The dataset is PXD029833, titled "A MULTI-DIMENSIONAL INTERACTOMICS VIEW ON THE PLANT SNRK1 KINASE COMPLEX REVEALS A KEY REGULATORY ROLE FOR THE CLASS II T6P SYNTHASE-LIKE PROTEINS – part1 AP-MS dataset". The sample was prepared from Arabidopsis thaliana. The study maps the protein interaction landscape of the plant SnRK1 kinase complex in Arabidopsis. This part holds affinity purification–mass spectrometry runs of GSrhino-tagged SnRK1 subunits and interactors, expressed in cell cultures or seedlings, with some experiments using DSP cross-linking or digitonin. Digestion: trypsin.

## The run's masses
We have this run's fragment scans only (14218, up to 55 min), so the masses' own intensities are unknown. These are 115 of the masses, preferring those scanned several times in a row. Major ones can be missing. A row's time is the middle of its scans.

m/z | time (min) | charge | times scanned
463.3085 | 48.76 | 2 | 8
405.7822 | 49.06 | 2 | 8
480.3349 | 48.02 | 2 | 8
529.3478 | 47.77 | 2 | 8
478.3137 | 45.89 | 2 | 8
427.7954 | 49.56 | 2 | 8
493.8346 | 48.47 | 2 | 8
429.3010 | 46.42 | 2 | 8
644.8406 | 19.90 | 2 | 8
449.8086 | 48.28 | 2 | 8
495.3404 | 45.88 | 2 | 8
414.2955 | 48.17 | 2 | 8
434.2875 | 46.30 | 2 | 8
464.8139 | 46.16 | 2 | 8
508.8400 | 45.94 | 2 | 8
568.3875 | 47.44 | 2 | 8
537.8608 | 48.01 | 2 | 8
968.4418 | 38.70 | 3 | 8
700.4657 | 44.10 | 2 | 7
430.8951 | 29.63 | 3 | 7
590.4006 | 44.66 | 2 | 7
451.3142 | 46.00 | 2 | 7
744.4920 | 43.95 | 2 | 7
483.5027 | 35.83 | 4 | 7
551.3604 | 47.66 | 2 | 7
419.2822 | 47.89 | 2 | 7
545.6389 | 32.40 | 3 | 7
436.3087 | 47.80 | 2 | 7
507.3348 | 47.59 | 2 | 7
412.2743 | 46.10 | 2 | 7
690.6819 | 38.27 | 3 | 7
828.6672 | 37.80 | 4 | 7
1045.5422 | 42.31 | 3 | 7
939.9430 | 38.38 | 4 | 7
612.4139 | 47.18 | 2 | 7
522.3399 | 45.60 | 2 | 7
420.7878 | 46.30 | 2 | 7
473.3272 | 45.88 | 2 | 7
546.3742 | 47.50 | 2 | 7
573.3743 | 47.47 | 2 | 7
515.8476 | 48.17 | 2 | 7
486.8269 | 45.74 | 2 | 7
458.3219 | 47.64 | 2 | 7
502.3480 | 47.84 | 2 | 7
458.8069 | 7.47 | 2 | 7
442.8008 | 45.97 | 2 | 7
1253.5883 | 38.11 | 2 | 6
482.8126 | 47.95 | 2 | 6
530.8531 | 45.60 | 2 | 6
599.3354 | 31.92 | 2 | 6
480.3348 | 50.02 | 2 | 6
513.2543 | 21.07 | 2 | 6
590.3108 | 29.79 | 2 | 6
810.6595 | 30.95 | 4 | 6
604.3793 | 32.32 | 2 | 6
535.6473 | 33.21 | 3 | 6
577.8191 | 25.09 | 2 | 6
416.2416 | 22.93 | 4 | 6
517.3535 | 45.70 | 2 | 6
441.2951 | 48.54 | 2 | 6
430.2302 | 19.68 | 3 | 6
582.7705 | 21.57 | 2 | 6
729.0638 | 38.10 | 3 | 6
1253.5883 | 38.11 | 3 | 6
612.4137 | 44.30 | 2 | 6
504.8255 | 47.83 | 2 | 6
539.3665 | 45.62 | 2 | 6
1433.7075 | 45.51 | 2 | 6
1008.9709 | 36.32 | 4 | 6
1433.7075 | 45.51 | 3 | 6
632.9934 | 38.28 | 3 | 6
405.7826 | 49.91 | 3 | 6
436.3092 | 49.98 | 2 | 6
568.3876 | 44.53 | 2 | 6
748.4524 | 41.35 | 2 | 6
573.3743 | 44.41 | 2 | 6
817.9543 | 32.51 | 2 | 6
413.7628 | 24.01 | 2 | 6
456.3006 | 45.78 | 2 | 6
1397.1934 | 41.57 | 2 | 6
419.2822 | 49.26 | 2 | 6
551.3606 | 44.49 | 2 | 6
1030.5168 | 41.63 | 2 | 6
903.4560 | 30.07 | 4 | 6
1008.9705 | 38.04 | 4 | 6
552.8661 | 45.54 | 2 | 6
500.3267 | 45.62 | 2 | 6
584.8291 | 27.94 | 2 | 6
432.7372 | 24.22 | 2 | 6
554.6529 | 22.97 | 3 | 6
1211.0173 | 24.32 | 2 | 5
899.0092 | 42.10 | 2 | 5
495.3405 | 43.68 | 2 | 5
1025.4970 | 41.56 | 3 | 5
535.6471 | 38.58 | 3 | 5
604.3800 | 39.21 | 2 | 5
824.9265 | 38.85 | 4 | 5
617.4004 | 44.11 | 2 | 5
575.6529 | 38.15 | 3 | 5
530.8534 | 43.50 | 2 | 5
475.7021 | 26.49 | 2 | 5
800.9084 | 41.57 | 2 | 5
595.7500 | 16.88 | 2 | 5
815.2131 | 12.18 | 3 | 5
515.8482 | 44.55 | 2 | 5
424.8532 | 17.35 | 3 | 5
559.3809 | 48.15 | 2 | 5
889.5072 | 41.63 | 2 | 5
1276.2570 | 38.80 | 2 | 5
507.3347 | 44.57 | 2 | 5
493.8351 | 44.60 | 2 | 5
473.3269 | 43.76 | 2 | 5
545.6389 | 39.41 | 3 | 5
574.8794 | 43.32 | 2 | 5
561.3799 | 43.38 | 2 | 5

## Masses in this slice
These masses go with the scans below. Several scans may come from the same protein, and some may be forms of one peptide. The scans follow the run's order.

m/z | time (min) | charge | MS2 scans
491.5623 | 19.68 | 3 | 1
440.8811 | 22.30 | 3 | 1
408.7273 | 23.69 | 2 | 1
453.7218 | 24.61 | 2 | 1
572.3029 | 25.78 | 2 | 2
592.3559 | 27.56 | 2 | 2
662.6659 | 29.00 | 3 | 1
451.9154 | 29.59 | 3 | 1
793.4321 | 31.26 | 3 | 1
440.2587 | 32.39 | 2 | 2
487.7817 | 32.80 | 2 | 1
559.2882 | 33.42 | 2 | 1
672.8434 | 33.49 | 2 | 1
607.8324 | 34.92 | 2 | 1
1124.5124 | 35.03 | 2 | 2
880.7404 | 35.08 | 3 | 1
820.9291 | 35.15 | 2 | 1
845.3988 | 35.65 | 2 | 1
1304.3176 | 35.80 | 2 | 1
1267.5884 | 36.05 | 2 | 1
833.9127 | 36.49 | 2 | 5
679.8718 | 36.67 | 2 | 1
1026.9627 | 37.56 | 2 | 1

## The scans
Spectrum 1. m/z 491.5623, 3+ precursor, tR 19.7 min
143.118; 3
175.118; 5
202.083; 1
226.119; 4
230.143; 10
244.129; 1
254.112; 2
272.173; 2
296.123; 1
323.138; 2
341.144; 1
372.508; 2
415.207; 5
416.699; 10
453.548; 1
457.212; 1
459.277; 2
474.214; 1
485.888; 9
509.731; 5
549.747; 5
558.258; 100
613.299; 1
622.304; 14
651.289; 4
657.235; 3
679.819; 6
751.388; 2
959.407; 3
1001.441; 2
Sequences that fit:
1. NDKPADEEDQRR, 99%
What each peak is: 558.258 is y9^2, 622.304 is y10^2, 230.143 is y3^2, 416.699 is y6^2, 485.888 is prec-NH3^3, 679.819 is y11^2, 509.731 is y8^2, 549.747 is y9-NH3^2, 415.207 is y10^3, 175.118 is y1, 657.235 is int. PADEED, 459.277 is y3, 372.508 is y9^3, 474.214 is y7^2, 202.083 is a2, 453.548 is y11^3, 613.299 is y10-H2O^2, 244.129 is int. DK, 341.144 is b3-NH3

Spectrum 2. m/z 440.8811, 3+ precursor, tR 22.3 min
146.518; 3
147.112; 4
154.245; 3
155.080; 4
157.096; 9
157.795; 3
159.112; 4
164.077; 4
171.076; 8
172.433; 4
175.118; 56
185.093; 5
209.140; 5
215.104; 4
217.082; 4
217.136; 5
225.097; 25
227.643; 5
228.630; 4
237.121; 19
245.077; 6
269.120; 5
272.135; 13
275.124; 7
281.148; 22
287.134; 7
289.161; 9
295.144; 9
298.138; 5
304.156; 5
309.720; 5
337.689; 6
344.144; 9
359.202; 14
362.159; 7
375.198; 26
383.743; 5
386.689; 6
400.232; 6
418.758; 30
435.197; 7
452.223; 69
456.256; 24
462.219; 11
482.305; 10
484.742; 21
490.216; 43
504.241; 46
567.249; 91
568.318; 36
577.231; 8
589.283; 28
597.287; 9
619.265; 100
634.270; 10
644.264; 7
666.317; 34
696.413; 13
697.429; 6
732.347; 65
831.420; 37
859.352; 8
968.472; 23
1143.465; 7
Sequences that fit:
1. GASHHVLDEAER, 99%
What each peak is: 619.265 is y5, 732.347 is y6, 175.118 is y1, 504.241 is y4, 490.216 is b5, 831.420 is y7, 589.283 is b6, 375.198 is y3, 225.097 is int. SH, 968.472 is y8, 484.742 is y8^2, 462.219 is a5, 344.144 is int. SHH-H2O, 295.144 is b6^2, 362.159 is int. SHH, 275.124 is int. HH, 287.134 is y2-NH3, 245.077 is int. DE, 304.156 is y2, 217.082 is int. DE-CO

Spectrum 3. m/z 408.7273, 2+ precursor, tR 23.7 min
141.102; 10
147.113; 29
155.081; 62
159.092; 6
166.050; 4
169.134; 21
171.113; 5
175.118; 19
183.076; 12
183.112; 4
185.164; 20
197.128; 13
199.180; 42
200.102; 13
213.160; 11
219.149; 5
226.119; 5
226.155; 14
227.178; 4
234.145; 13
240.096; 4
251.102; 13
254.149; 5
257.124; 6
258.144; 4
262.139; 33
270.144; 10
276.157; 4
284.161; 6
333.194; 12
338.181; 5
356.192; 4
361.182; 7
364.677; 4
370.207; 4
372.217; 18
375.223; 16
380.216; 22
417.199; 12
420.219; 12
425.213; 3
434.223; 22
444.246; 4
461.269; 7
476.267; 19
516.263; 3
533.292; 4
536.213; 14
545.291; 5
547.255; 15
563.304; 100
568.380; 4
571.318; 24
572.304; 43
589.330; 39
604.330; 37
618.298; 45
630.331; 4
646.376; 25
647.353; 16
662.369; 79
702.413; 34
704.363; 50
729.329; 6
Sequences that fit:
1. GPVSTLDK, 99%
What each peak is: 563.304 is y5, 662.369 is y6, 155.081 is b2, 262.139 is y2, 147.113 is y1, 380.216 is y7^2, 476.267 is y4, 375.223 is y3, 226.155 is a3, 417.199 is int. STLD, 284.161 is int. PVS, 254.149 is b3, 545.291 is y5-H2O

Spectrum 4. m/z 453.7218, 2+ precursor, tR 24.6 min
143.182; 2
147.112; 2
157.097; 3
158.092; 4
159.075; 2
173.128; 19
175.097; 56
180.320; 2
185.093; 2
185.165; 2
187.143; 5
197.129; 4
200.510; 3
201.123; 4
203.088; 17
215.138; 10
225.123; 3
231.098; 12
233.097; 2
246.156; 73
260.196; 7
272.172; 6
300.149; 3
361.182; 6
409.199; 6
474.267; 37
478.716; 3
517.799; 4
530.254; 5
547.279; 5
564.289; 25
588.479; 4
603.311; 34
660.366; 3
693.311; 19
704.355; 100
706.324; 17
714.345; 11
Sequences that fit:
1. AMTEIDAR, 85%
2. something else, 15%
What each peak is: 704.355 is y6, 246.156 is y2, 474.267 is y4, 603.311 is y5, 203.088 is b2, 231.098 is int. TE, 361.182 is y3, 409.199 is y7-H2O^2, 158.092 is y1-NH3, 233.097 is int. MT

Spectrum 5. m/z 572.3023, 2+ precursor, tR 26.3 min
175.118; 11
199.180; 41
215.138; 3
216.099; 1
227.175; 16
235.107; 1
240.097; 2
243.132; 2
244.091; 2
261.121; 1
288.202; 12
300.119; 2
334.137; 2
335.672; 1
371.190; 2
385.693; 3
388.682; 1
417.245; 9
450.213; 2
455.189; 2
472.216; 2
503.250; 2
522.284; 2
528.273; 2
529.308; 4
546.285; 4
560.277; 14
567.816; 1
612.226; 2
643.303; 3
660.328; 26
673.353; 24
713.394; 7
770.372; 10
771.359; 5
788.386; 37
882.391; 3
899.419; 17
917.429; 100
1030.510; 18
Sequences that fit:
1. LLEQNEELR, 99%
What each peak is: 917.429 is y7, 199.180 is a2, 788.386 is y6, 660.328 is y5, 1030.510 is y8, 899.419 is y7-H2O, 227.175 is b2, 288.202 is y2, 175.118 is y1, 770.372 is y6-H2O, 417.245 is y3, 771.359 is y6-NH3, 546.285 is y4, 643.303 is y5-NH3, 385.693 is y6-H2O^2, 215.138 is int. LE-CO, 371.190 is int. LEQ, 450.213 is y7-H2O^2, 528.273 is y4-H2O, 244.091 is int. NE, 243.132 is int. LE, 216.099 is int. NE-CO

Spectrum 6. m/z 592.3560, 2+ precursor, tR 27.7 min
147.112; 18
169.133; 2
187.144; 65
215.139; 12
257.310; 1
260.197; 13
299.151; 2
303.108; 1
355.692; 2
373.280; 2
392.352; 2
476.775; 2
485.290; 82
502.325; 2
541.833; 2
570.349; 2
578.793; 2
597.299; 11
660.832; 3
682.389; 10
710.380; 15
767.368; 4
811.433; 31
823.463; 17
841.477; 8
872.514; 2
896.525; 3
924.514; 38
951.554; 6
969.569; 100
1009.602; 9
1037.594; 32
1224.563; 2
Sequences that fit:
1. TLPVRDEILK, 99%
What each peak is: 969.569 is y8, 485.290 is y8^2, 187.144 is a2, 924.514 is b8, 1037.594 is b9, 811.433 is b7, 147.112 is y1, 710.380 is int. PVRDEI, 260.197 is y2, 215.139 is b2, 597.299 is int. PVRDE, 682.389 is b6, 1009.602 is a9, 951.554 is y8-H2O, 896.525 is a8, 541.833 is y9^2, 872.514 is y7, 476.775 is y8-NH3^2, 502.325 is y4, 373.280 is y3

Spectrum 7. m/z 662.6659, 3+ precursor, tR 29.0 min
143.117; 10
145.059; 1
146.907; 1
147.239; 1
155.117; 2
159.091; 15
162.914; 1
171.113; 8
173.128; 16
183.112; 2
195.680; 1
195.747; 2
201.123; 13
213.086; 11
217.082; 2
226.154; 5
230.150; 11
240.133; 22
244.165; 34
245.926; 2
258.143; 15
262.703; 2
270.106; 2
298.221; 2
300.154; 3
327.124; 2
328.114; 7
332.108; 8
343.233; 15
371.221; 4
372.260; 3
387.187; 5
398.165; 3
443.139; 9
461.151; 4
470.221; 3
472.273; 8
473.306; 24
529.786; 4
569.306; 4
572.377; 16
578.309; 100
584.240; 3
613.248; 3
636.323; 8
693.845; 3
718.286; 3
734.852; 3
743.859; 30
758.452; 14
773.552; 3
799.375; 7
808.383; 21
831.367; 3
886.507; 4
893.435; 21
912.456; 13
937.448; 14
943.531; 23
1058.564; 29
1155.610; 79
Sequences that fit:
1. LSGLETDDPN[Deamidated]GGAWVTKPK, 99%
What each peak is: 578.309 is y11^2, 1155.610 is y11, 244.165 is y2, 743.859 is y14^2, 1058.564 is y10, 473.306 is y4, 943.531 is y9, 240.133 is b3-H2O, 893.435 is y17^2, 808.383 is y15^2, 173.128 is a2, 572.377 is y5, 159.091 is imm(W), 258.143 is b3, 758.452 is y6, 201.123 is b2, 230.150 is a3, 213.086 is int. DP, 143.117 is int. GL-CO, 443.139 is int. DDPN[Deamidated], 171.113 is int. GL, 472.273 is y9^2, 332.108 is int. TDD, 328.114 is int. DDP, 799.375 is y15-H2O^2, 387.187 is int. SGLE, 226.154 is y2-H2O, 886.507 is y8, 529.786 is y10^2, 569.306 is y11-H2O^2, 461.151 is int. ETDD, 371.221 is y6-NH3^2, 734.852 is y14-H2O^2, 372.260 is y3, 831.367 is b8, 584.240 is int. PN[Deamidated]GGAW, 300.154 is int. GLE, 398.165 is int. PN[Deamidated]GGA, 183.112 is b2-H2O, 270.106 is int. PN[Deamidated]G, 217.082 is int. TD, 145.059 is int. SG

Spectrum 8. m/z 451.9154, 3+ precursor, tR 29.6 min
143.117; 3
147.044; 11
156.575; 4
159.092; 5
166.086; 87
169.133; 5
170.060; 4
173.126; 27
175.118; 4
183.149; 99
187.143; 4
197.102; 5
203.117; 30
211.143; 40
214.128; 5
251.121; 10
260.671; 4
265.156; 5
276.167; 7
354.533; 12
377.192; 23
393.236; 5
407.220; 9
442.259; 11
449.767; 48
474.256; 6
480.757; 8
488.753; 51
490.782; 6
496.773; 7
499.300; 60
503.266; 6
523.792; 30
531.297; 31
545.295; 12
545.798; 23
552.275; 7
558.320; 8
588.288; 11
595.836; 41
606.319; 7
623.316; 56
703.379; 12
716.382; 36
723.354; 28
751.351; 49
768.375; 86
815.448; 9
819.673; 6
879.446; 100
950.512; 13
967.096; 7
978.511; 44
Sequences that fit:
1. YGRPGGYKPIVF, 99%
What each peak is: 879.446 is b8, 166.086 is y1, 488.753 is b9^2, 751.351 is b7, 595.836 is y11^2, 723.354 is a7, 377.192 is b3, 545.295 is b10^2, 588.288 is b6, 265.156 is y2

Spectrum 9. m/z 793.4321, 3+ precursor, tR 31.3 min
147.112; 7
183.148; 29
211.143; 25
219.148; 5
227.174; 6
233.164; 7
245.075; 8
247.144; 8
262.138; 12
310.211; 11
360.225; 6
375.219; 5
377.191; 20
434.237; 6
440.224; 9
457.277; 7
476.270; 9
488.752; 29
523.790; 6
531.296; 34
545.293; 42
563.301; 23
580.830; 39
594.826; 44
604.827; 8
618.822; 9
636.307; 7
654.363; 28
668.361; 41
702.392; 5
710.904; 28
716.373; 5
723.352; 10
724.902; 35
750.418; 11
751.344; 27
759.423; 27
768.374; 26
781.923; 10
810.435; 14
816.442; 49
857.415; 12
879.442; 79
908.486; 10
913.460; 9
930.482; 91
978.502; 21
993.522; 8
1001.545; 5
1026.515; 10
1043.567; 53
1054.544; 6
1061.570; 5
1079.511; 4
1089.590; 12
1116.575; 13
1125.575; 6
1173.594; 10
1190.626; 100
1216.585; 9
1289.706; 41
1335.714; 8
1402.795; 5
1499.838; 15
Against scan 8, the neutral mass is about 1024.55 Da heavier. Shared peaks include scan 8's b3, b7, b8, b9^2 and b10^2. Shifted by that mass: scan 8's y1 to 1190.626 (y11 here), y2 to 1289.706 (y12 here).
Sequences that fit:
1. YGRPGGYKPIVFINGPVSTLDK, 99%
What each peak is: 1190.626 is y11, 930.482 is y9, 879.442 is b8, 1043.567 is y10, 816.442 is y8, 594.826 is b11^2, 545.293 is b10^2, 668.361 is b12^2, 1289.706 is y12, 724.902 is b13^2, 488.752 is b9^2, 183.148 is int. PI-CO, 759.423 is y7, 751.344 is b7, 211.143 is int. PI, 563.301 is y5, 377.191 is b3, 1499.838 is y14, 810.435 is b15^2, 262.138 is y2, 750.418 is y14^2, 310.211 is int. PIV, 723.352 is a7, 781.923 is b14^2, 908.486 is b17^2, 913.460 is y9-NH3, 476.270 is y4, 440.224 is b8^2, 1335.714 is b12, 247.144 is int. VF, 993.522 is b19-H2O^2, 457.277 is int. PIVF, 147.112 is y1, 360.225 is int. IVF, 1402.795 is y13, 219.148 is int. VF-CO, 375.219 is y3, 1001.545 is y19^2

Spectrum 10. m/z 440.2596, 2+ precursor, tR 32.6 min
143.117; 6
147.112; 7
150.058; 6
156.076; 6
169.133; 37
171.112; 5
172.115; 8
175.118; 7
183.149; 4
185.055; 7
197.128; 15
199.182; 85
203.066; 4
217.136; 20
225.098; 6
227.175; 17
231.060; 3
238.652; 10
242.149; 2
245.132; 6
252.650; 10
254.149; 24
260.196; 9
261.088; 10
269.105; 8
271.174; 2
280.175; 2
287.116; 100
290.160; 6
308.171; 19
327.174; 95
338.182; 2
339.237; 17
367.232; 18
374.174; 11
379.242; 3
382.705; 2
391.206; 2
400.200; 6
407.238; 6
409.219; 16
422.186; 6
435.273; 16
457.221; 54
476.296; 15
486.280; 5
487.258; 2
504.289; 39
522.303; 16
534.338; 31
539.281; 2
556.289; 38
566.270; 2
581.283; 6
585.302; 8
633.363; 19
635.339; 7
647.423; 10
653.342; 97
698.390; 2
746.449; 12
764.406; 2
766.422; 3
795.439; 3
Sequences that fit:
1. ILPVGIHM, 99%
What each peak is: 287.116 is y2, 653.342 is y6, 327.174 is y6^2, 199.182 is a2, 457.221 is y4, 504.289 is int. PVGIH, 556.289 is y5, 169.133 is int. PV-CO, 254.149 is int. PVG, 308.171 is int. GIH, 367.232 is int. LPVG, 227.175 is b2, 197.128 is int. PV, 269.105 is y2-H2O, 407.238 is int. VGIH, 143.117 is int. GI-CO, 400.200 is y3, 150.058 is y1, 171.112 is int. GI, 766.422 is y7

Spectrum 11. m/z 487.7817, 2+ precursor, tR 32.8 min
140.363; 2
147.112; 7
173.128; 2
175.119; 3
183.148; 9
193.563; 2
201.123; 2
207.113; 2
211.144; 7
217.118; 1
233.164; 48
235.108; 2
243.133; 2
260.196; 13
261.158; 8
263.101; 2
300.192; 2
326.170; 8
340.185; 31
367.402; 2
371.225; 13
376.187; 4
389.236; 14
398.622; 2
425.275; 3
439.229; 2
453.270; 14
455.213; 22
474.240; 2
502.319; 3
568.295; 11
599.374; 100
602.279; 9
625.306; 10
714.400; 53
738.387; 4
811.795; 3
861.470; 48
Sequences that fit:
1. IFDPIEIK, 99%
What each peak is: 599.374 is y5, 714.400 is y6, 233.164 is a2, 861.470 is y7, 340.185 is int. PIE, 455.213 is int. DPIE, 453.270 is int. PIEI, 389.236 is y3, 371.225 is y3-H2O, 260.196 is y2, 183.148 is int. PI-CO, 326.170 is int. DPI, 261.158 is b2, 211.144 is int. PI, 147.112 is y1, 376.187 is b3, 502.319 is y4, 300.192 is y5^2, 235.108 is int. FD-CO, 243.133 is int. IE, 263.101 is int. FD

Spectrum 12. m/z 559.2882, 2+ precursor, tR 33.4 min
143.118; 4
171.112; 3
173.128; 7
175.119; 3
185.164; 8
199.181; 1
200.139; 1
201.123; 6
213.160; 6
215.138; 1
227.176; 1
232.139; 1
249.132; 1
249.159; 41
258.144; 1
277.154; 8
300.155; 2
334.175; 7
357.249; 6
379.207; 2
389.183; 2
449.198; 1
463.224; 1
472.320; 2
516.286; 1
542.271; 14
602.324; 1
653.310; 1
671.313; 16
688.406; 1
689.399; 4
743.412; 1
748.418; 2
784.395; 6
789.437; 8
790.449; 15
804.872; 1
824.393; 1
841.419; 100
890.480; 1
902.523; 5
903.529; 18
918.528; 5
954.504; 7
Sequences that fit:
1. YIGLEYFGR, 99%
What each peak is: 841.419 is y7, 249.159 is a2, 671.313 is y5, 542.271 is y4, 277.154 is b2, 954.504 is y8, 334.175 is b3, 784.395 is y6, 143.118 is int. IG-CO, 175.119 is y1, 171.112 is int. IG, 379.207 is y3, 300.155 is int. GLE, 232.139 is y2, 824.393 is y7-NH3

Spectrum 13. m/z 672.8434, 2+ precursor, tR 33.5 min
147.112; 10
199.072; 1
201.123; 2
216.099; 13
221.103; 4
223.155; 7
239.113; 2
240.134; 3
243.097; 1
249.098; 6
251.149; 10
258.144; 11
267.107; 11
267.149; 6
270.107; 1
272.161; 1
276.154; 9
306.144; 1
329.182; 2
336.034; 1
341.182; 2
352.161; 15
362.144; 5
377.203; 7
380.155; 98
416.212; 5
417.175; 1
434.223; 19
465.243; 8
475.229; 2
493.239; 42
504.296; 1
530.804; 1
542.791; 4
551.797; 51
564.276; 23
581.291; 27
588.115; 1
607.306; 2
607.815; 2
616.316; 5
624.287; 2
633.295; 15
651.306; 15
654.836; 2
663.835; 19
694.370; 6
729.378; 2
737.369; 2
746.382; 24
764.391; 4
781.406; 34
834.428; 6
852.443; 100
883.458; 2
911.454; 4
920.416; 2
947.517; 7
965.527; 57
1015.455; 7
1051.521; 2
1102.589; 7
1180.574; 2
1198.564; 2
Sequences that fit:
1. [Acetyl]-AEHLASIFGTEK, 99%
What each peak is: 852.443 is y8, 380.155 is b3, 965.527 is y9, 551.797 is y10^2, 493.239 is b4, 781.406 is y7, 581.291 is y5, 746.382 is b7-H2O, 564.276 is b5, 663.835 is prec-H2O^2, 434.223 is y4, 651.306 is b6, 633.295 is b6-H2O, 352.161 is a3, 258.144 is y2-H2O, 267.107 is int. EH, 147.112 is y1, 251.149 is int. HL, 276.154 is y2, 465.243 is a4, 1102.589 is y10, 223.155 is int. HL-CO, 377.203 is y3, 947.517 is y9-H2O, 694.370 is y6, 834.428 is y8-H2O, 249.098 is int. EH-H2O, 416.212 is y4-H2O, 616.316 is y11^2, 362.144 is b3-H2O, 764.391 is b7, 911.454 is b8, 542.791 is y10-H2O^2, 1051.521 is b10-H2O, 475.229 is b4-H2O, 239.113 is int. EH-CO, 607.306 is y11-H2O^2, 201.123 is int. SI, 1198.564 is b11, 883.458 is a8, 243.097 is b2, 306.144 is int. FGT, 272.161 is int. LAS

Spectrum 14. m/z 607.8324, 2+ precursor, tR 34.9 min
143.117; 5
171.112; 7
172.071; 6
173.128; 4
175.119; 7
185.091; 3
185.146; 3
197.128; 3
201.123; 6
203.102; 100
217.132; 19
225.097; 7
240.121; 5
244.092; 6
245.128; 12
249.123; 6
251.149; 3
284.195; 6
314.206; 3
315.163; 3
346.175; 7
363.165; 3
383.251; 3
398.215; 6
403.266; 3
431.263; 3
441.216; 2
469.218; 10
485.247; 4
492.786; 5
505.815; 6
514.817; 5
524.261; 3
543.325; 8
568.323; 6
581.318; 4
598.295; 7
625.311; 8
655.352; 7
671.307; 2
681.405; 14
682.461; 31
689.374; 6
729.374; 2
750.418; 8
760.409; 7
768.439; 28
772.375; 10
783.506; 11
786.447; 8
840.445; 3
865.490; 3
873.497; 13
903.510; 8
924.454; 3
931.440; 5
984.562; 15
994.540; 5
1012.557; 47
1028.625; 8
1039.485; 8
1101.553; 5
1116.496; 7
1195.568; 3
Sequences that fit:
1. LGIFLHSPFPS, 99%
What each peak is: 203.102 is y2, 1012.557 is b9, 768.439 is b7, 217.132 is int. PF-CO, 984.562 is a9, 681.405 is b6, 245.128 is int. PF, 469.218 is int. HSPF, 171.112 is b2, 225.097 is int. HS, 398.215 is int. FLH, 284.195 is b3, 994.540 is b9-H2O, 143.117 is a2, 485.247 is int. FLHS, 865.490 is b8, 251.149 is int. LH, 185.091 is y2-H2O, 431.263 is b4, 403.266 is a4, 671.307 is y6

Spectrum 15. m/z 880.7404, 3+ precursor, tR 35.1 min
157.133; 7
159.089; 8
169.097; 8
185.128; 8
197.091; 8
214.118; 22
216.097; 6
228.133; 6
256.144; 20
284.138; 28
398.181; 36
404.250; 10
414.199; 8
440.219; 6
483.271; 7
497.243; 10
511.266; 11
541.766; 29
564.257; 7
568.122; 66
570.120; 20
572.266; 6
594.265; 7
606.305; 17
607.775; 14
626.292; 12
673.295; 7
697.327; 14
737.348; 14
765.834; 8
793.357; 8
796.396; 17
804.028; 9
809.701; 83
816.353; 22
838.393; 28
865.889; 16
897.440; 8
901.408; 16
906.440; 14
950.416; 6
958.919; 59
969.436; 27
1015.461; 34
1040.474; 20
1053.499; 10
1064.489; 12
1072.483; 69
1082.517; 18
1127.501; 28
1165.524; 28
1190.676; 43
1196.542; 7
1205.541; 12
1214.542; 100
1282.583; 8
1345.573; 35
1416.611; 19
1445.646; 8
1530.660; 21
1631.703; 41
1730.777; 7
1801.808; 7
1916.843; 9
Sequences that fit:
1. VNPWNIDAVTNAMSSAMTMSDKEK, 99%
What each peak is: 1214.542 is y11, 809.701 is y22^3, 1072.483 is y20^2, 958.919 is y18^2, 1631.703 is y15, 398.181 is int. NPW, 1345.573 is y12, 1015.461 is y19^2, 1165.524 is y21^2, 838.393 is y7, 1127.501 is y10, 284.138 is int. PW, 969.436 is y8, 816.353 is y15^2, 214.118 is b2, 1530.660 is y14, 256.144 is int. PW-CO, 1040.474 is y9, 1416.611 is y13, 606.305 is y5, 865.889 is y16^2, 901.408 is y17^2, 697.327 is int. PWNIDA, 607.775 is y11^2, 737.348 is y6, 1205.541 is y22-NH3^2, 626.292 is int. PWNID, 511.266 is int. PWNI, 404.250 is y3, 497.243 is b4, 1916.843 is y18, 159.089 is imm(W), 197.091 is b2-NH3, 414.199 is int. NIDA, 765.834 is y14^2, 1730.777 is y16, 594.265 is b5-NH3, 1196.542 is y11-H2O, 673.295 is y12^2, 1801.808 is y17, 564.257 is y10^2, 950.416 is y18-NH3^2, 216.097 is int. TN, 228.133 is int. NI

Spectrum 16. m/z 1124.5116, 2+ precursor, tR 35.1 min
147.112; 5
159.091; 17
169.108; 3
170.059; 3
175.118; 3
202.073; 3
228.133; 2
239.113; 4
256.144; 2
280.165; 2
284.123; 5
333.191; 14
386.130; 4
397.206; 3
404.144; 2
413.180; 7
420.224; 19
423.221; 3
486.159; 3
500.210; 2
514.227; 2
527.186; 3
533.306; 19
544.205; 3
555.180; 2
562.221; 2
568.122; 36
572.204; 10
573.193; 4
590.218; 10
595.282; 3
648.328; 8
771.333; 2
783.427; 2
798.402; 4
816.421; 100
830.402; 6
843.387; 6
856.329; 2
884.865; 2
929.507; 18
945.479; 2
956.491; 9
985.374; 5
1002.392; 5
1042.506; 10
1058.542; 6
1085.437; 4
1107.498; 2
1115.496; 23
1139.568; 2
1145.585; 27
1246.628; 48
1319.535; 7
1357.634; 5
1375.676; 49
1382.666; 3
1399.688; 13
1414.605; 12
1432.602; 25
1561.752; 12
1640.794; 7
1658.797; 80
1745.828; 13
Sequences that fit:
1. WN[Deamidated]SNSPWETSELPADLSWK, 90%
2. WNSN[Deamidated]SPWETSELPADLSWK, 5%
What each peak is, taking the likeliest candidate: 816.421 is y7, 1658.797 is y14, 1375.676 is y12, 1246.628 is y11, 1145.585 is y10, 1432.602 is b12, 1115.496 is prec-H2O^2, 533.306 is y4, 420.224 is y3, 929.507 is y8, 159.091 is imm(W), 333.191 is y2, 1745.828 is y15, 1414.605 is b12-H2O, 1561.752 is y13, 572.204 is b5-H2O, 590.218 is b5, 648.328 is y5, 413.180 is int. PWE, 1640.794 is y14-H2O, 1058.542 is y9, 985.374 is b8-NH3, 284.123 is int. PAD, 1002.392 is b8, 147.112 is y1, 573.193 is b5-NH3, 798.402 is y7-H2O, 1085.437 is b9-H2O, 397.206 is int. LPAD, 486.159 is b4-NH3, 514.227 is int. PWET, 856.329 is b7-NH3, 562.221 is a5, 500.210 is int. SPWE

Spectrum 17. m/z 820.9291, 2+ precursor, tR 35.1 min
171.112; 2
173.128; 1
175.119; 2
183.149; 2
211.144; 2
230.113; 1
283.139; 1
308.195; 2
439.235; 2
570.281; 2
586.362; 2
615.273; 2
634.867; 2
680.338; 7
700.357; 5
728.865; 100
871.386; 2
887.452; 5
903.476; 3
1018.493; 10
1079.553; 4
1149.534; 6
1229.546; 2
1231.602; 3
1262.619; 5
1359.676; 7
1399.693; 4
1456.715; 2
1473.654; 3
Sequences that fit:
1. AIPPLMMGEDVLGAAR, 99%
What each peak is: 728.865 is y14^2, 1018.493 is y10, 1359.676 is y13, 680.338 is y13^2, 1149.534 is y11, 887.452 is y9, 1262.619 is y12, 586.362 is y6, 439.235 is int. PPLM, 211.144 is int. IP, 1456.715 is y14, 183.149 is int. IP-CO, 171.112 is int. LG, 175.119 is y1, 308.195 is int. IPP

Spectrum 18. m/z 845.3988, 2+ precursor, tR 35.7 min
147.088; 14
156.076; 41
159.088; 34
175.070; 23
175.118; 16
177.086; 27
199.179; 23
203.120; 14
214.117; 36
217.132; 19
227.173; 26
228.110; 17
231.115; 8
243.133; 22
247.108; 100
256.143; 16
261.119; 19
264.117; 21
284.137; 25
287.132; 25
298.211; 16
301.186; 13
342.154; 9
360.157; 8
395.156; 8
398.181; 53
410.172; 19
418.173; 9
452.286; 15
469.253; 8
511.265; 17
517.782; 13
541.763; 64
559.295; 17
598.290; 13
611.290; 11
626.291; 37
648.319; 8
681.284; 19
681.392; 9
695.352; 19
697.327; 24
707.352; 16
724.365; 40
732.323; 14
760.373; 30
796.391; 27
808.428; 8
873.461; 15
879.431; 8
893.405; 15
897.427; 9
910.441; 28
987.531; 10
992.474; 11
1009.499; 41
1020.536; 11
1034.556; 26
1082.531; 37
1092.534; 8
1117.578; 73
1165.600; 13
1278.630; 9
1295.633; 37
Compared with scan 15, the neutral mass is about 950.42 Da lighter. Recurring here: that scan's b2. Moved by the same mass: that scan's y10 to 177.086 (y2 here), y12 to 395.156 (y4 here), y15 to 681.284 (y7 here).
Sequences that fit:
1. VNPWNIDAVTNAMSSA, 99%
What each peak is: 398.181 is int. NPW, 1009.499 is b9, 724.365 is b6, 1295.633 is b12, 626.291 is int. PWNID, 214.117 is b2, 159.088 is imm(W), 910.441 is b8, 177.086 is y2, 287.132 is int. TNA, 697.327 is int. PWNIDA, 264.117 is y3, 681.284 is y7, 511.265 is int. PWNI, 707.352 is b6-NH3, 893.405 is b8-NH3, 992.474 is b9-NH3, 611.290 is b5, 418.173 is int. TNAM, 395.156 is y4, 1092.534 is b10-H2O

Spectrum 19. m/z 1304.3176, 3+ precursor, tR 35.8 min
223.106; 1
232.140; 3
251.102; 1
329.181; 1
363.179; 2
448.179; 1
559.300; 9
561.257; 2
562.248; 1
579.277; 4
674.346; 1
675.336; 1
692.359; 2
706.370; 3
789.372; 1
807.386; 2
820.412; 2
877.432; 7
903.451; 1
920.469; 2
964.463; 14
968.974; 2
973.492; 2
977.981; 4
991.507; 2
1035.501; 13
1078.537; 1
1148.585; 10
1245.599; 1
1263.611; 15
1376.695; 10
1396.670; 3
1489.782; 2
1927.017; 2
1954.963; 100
Sequences that fit: unidentified

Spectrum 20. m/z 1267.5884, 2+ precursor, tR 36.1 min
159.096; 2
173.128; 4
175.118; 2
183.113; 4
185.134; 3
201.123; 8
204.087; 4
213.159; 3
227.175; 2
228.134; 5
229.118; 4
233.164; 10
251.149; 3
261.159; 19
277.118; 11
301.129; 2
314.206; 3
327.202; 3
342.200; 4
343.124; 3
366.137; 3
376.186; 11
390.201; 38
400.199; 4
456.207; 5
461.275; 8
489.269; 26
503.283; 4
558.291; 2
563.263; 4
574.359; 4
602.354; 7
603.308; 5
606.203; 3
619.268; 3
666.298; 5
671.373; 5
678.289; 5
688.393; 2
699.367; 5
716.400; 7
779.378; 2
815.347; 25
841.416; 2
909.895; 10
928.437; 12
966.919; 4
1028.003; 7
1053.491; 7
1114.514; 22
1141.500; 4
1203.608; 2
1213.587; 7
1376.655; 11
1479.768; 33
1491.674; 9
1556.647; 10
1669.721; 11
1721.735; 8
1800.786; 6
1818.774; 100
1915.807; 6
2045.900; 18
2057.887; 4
Sequences that fit:
1. IFEVLNPDDDYVWIHDYHLM, 99%
What each peak is: 1818.774 is y14, 390.201 is b3, 489.269 is b4, 815.347 is y6, 1114.514 is y8, 261.159 is b2, 2045.900 is y16, 928.437 is y7, 376.186 is int. FEV, 1376.655 is y10, 277.118 is int. FE, 909.895 is y14^2, 233.164 is a2, 1491.674 is y11, 461.275 is a4, 201.123 is int. EV-CO, 1721.735 is y13, 602.354 is b5, 716.400 is b6, 1213.587 is y9, 1915.807 is y15-NH3, 1800.786 is y14-H2O, 228.134 is int. LN, 678.289 is y5, 699.367 is b6-NH3, 563.263 is y4, 400.199 is y3, 1141.500 is b10-NH3, 966.919 is y15^2, 342.200 is int. EVL, 229.118 is int. EV, 574.359 is a5, 213.159 is int. VL, 327.202 is int. VLN, 251.149 is int. IH, 606.203 is int. PDDDY, 301.129 is int. YH

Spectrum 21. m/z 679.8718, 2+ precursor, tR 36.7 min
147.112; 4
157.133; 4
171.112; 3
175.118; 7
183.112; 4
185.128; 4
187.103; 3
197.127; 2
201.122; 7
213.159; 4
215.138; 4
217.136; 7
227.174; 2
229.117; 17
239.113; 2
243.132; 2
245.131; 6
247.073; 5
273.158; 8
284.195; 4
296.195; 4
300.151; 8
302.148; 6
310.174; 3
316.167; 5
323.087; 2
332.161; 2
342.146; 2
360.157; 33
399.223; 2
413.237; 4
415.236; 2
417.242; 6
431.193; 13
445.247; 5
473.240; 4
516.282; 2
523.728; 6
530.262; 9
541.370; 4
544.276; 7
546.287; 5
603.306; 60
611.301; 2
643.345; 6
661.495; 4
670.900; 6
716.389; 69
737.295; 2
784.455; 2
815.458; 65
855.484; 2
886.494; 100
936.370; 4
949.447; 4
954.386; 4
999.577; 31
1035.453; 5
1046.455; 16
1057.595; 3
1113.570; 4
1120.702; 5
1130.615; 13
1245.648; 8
Sequences that fit:
1. LDMLAVIGELER, 99%
What each peak is: 886.494 is y8, 716.389 is y6, 815.458 is y7, 603.306 is y5, 360.157 is b3, 999.577 is y9, 229.117 is b2, 1130.615 is y10, 431.193 is int. DMLA, 1245.648 is y11, 300.151 is int. IGE, 201.122 is a2, 175.118 is y1, 544.276 is b5, 217.136 is int. ML-CO, 643.345 is b6, 417.242 is y3, 245.131 is int. ML, 247.073 is int. DM, 445.247 is a4, 546.287 is y4, 316.167 is int. MLA, 185.128 is int. LA, 284.195 is int. LAV, 473.240 is b4, 413.237 is int. IGEL, 215.138 is int. EL-CO, 213.159 is int. VI, 157.133 is int. LA-CO, 171.112 is int. AV, 342.146 is b3-H2O, 332.161 is a3, 399.223 is y7-H2O^2, 516.282 is a5, 415.236 is int. MLAV, 243.132 is int. EL

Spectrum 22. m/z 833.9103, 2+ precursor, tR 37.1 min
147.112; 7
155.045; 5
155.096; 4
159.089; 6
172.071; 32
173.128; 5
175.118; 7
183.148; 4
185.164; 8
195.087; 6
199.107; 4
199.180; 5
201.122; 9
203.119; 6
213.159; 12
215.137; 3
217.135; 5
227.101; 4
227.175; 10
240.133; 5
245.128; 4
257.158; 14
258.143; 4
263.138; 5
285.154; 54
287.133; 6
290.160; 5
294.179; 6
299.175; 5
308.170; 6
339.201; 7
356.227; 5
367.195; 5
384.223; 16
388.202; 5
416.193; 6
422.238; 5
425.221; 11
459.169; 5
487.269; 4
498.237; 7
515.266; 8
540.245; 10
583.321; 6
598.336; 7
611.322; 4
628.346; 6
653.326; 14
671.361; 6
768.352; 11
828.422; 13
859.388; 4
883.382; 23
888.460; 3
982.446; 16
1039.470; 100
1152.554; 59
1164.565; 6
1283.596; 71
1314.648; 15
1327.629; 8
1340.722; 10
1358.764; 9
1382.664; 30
Sequences that fit:
1. GNIVMLGVDDLDMFK, 99%
What each peak is: 1039.470 is y9, 1283.596 is y11, 1152.554 is y10, 285.154 is b3, 172.071 is b2, 1382.664 is y12, 883.382 is y7, 384.223 is b4, 982.446 is y8, 257.158 is a3, 653.326 is y5, 213.159 is int. IV, 425.221 is y3, 768.352 is y6, 540.245 is y4, 515.266 is b5, 185.164 is int. IV-CO, 498.237 is b5-NH3, 147.112 is y1, 294.179 is y2, 628.346 is b6, 367.195 is b4-NH3, 217.135 is int. ML-CO, 356.227 is a4, 459.169 is int. DDLD, 155.045 is b2-NH3, 487.269 is a5, 611.322 is b6-NH3, 245.128 is int. ML

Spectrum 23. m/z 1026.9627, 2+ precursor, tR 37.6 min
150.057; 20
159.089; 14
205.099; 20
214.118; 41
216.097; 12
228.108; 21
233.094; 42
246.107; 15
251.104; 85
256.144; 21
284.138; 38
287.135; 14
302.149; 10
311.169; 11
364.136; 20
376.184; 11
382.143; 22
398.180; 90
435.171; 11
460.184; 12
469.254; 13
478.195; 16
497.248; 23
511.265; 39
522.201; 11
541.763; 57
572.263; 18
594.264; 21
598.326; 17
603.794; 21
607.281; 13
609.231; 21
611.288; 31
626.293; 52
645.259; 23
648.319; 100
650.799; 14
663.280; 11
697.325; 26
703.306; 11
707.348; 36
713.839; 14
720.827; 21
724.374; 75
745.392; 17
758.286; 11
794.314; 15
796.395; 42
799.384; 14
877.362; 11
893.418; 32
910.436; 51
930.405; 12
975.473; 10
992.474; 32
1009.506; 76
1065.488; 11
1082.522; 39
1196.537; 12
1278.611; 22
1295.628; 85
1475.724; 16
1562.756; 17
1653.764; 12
Compared with scan 18, the neutral mass is about 363.13 Da heavier. Recurring here: that scan's b2, b5, b6, b8, b9 and b12. Moved by the same mass: scan 18's y4 to 758.286 (y7 here).
Sequences that fit:
1. VNPWNIDAVTNAMSSAMTM, 99%
What each peak is: 398.180 is int. NPW, 251.104 is y2, 1295.628 is b12, 1009.506 is b9, 724.374 is b6, 626.293 is int. PWNID, 910.436 is b8, 233.094 is y2-H2O, 214.118 is b2, 511.265 is int. PWNI, 284.138 is int. PW, 707.348 is b6-NH3, 893.418 is b8-NH3, 992.474 is b9-NH3, 611.288 is b5, 697.325 is int. PWNIDA, 497.248 is b4, 382.143 is y3, 1278.611 is b12-NH3, 256.144 is int. PW-CO, 594.264 is b5-NH3, 609.231 is y6-H2O, 150.057 is y1, 364.136 is y3-H2O, 246.107 is int. SSA, 287.135 is int. TNA, 159.089 is imm(W), 469.254 is a4, 1653.764 is b16-H2O, 216.097 is int. TN, 758.286 is y7, 311.169 is b3, 522.201 is y5-H2O, 435.171 is y4-H2O

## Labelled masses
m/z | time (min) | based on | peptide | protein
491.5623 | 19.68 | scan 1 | NDKPADEEDQRR | Leukocyte receptor cluster-like protein (A0A1P8B457)
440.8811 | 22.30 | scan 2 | GASHHVLDEAER | CCT2
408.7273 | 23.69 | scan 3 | GPVSTLDK | TPS11
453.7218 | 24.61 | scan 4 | AMTEIDAR | hypothetical protein (A0A7G2ERR2)
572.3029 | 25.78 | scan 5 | LLEQNEELR | TPS11
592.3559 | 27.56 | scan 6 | TLPVRDEILK | TPS11
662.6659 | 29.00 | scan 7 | LSGLETDDPN[Deamidated]GGAWVTKPK | TPS11
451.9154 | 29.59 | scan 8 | YGRPGGYKPIVF | a variant or close relative of TPS11
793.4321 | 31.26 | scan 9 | YGRPGGYKPIVFINGPVSTLDK | a variant or close relative of TPS11
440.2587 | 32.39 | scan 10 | ILPVGIHM | TPS11 (or a close relative)
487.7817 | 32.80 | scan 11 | IFDPIEIK | Leukocyte receptor cluster-like protein (A0A1P8B457)
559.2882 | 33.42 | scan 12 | YIGLEYFGR | TPS11
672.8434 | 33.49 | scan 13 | [Acetyl]-AEHLASIFGTEK | U2AF35A (or a close relative)
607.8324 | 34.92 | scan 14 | LGIFLHSPFPS | TPS11
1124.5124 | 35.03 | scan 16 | WN[Deamidated]SNSPWETSELPADLSWK (site uncertain) | TPS11
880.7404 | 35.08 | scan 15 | VNPWNIDAVTNAMSSAMTMSDKEK | TPS11
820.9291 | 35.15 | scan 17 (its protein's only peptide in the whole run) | AIPPLMMGEDVLGAAR | RH27 (rests on one peptide)
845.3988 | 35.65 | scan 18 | VNPWNIDAVTNAMSSA | TPS11
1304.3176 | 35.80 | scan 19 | unlabelled | -
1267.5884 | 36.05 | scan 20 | IFEVLNPDDDYVWIHDYHLM | TPS11
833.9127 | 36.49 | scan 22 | GNIVMLGVDDLDMFK | TPS11
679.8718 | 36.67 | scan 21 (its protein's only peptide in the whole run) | LDMLAVIGELER | THA8L (rests on one peptide)
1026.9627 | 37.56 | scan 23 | VNPWNIDAVTNAMSSAMTM | TPS11

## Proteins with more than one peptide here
- Scans 1 and 11: 2 peptides of Leukocyte receptor cluster-like protein (At4g16535, A0A1P8B457). These scans cover residues 114-121 and 123-134 of its 252 residues.
- Scans 3, 5, 6, 7, 8, 9, 10, 12, 14, 15, 16, 18, 20, 22 and 23: 15 peptides of Probable alpha,alpha-trehalose-phosphate synthase [UDP-forming] 11 (TPS11, Q9ZV48) or of its close relatives.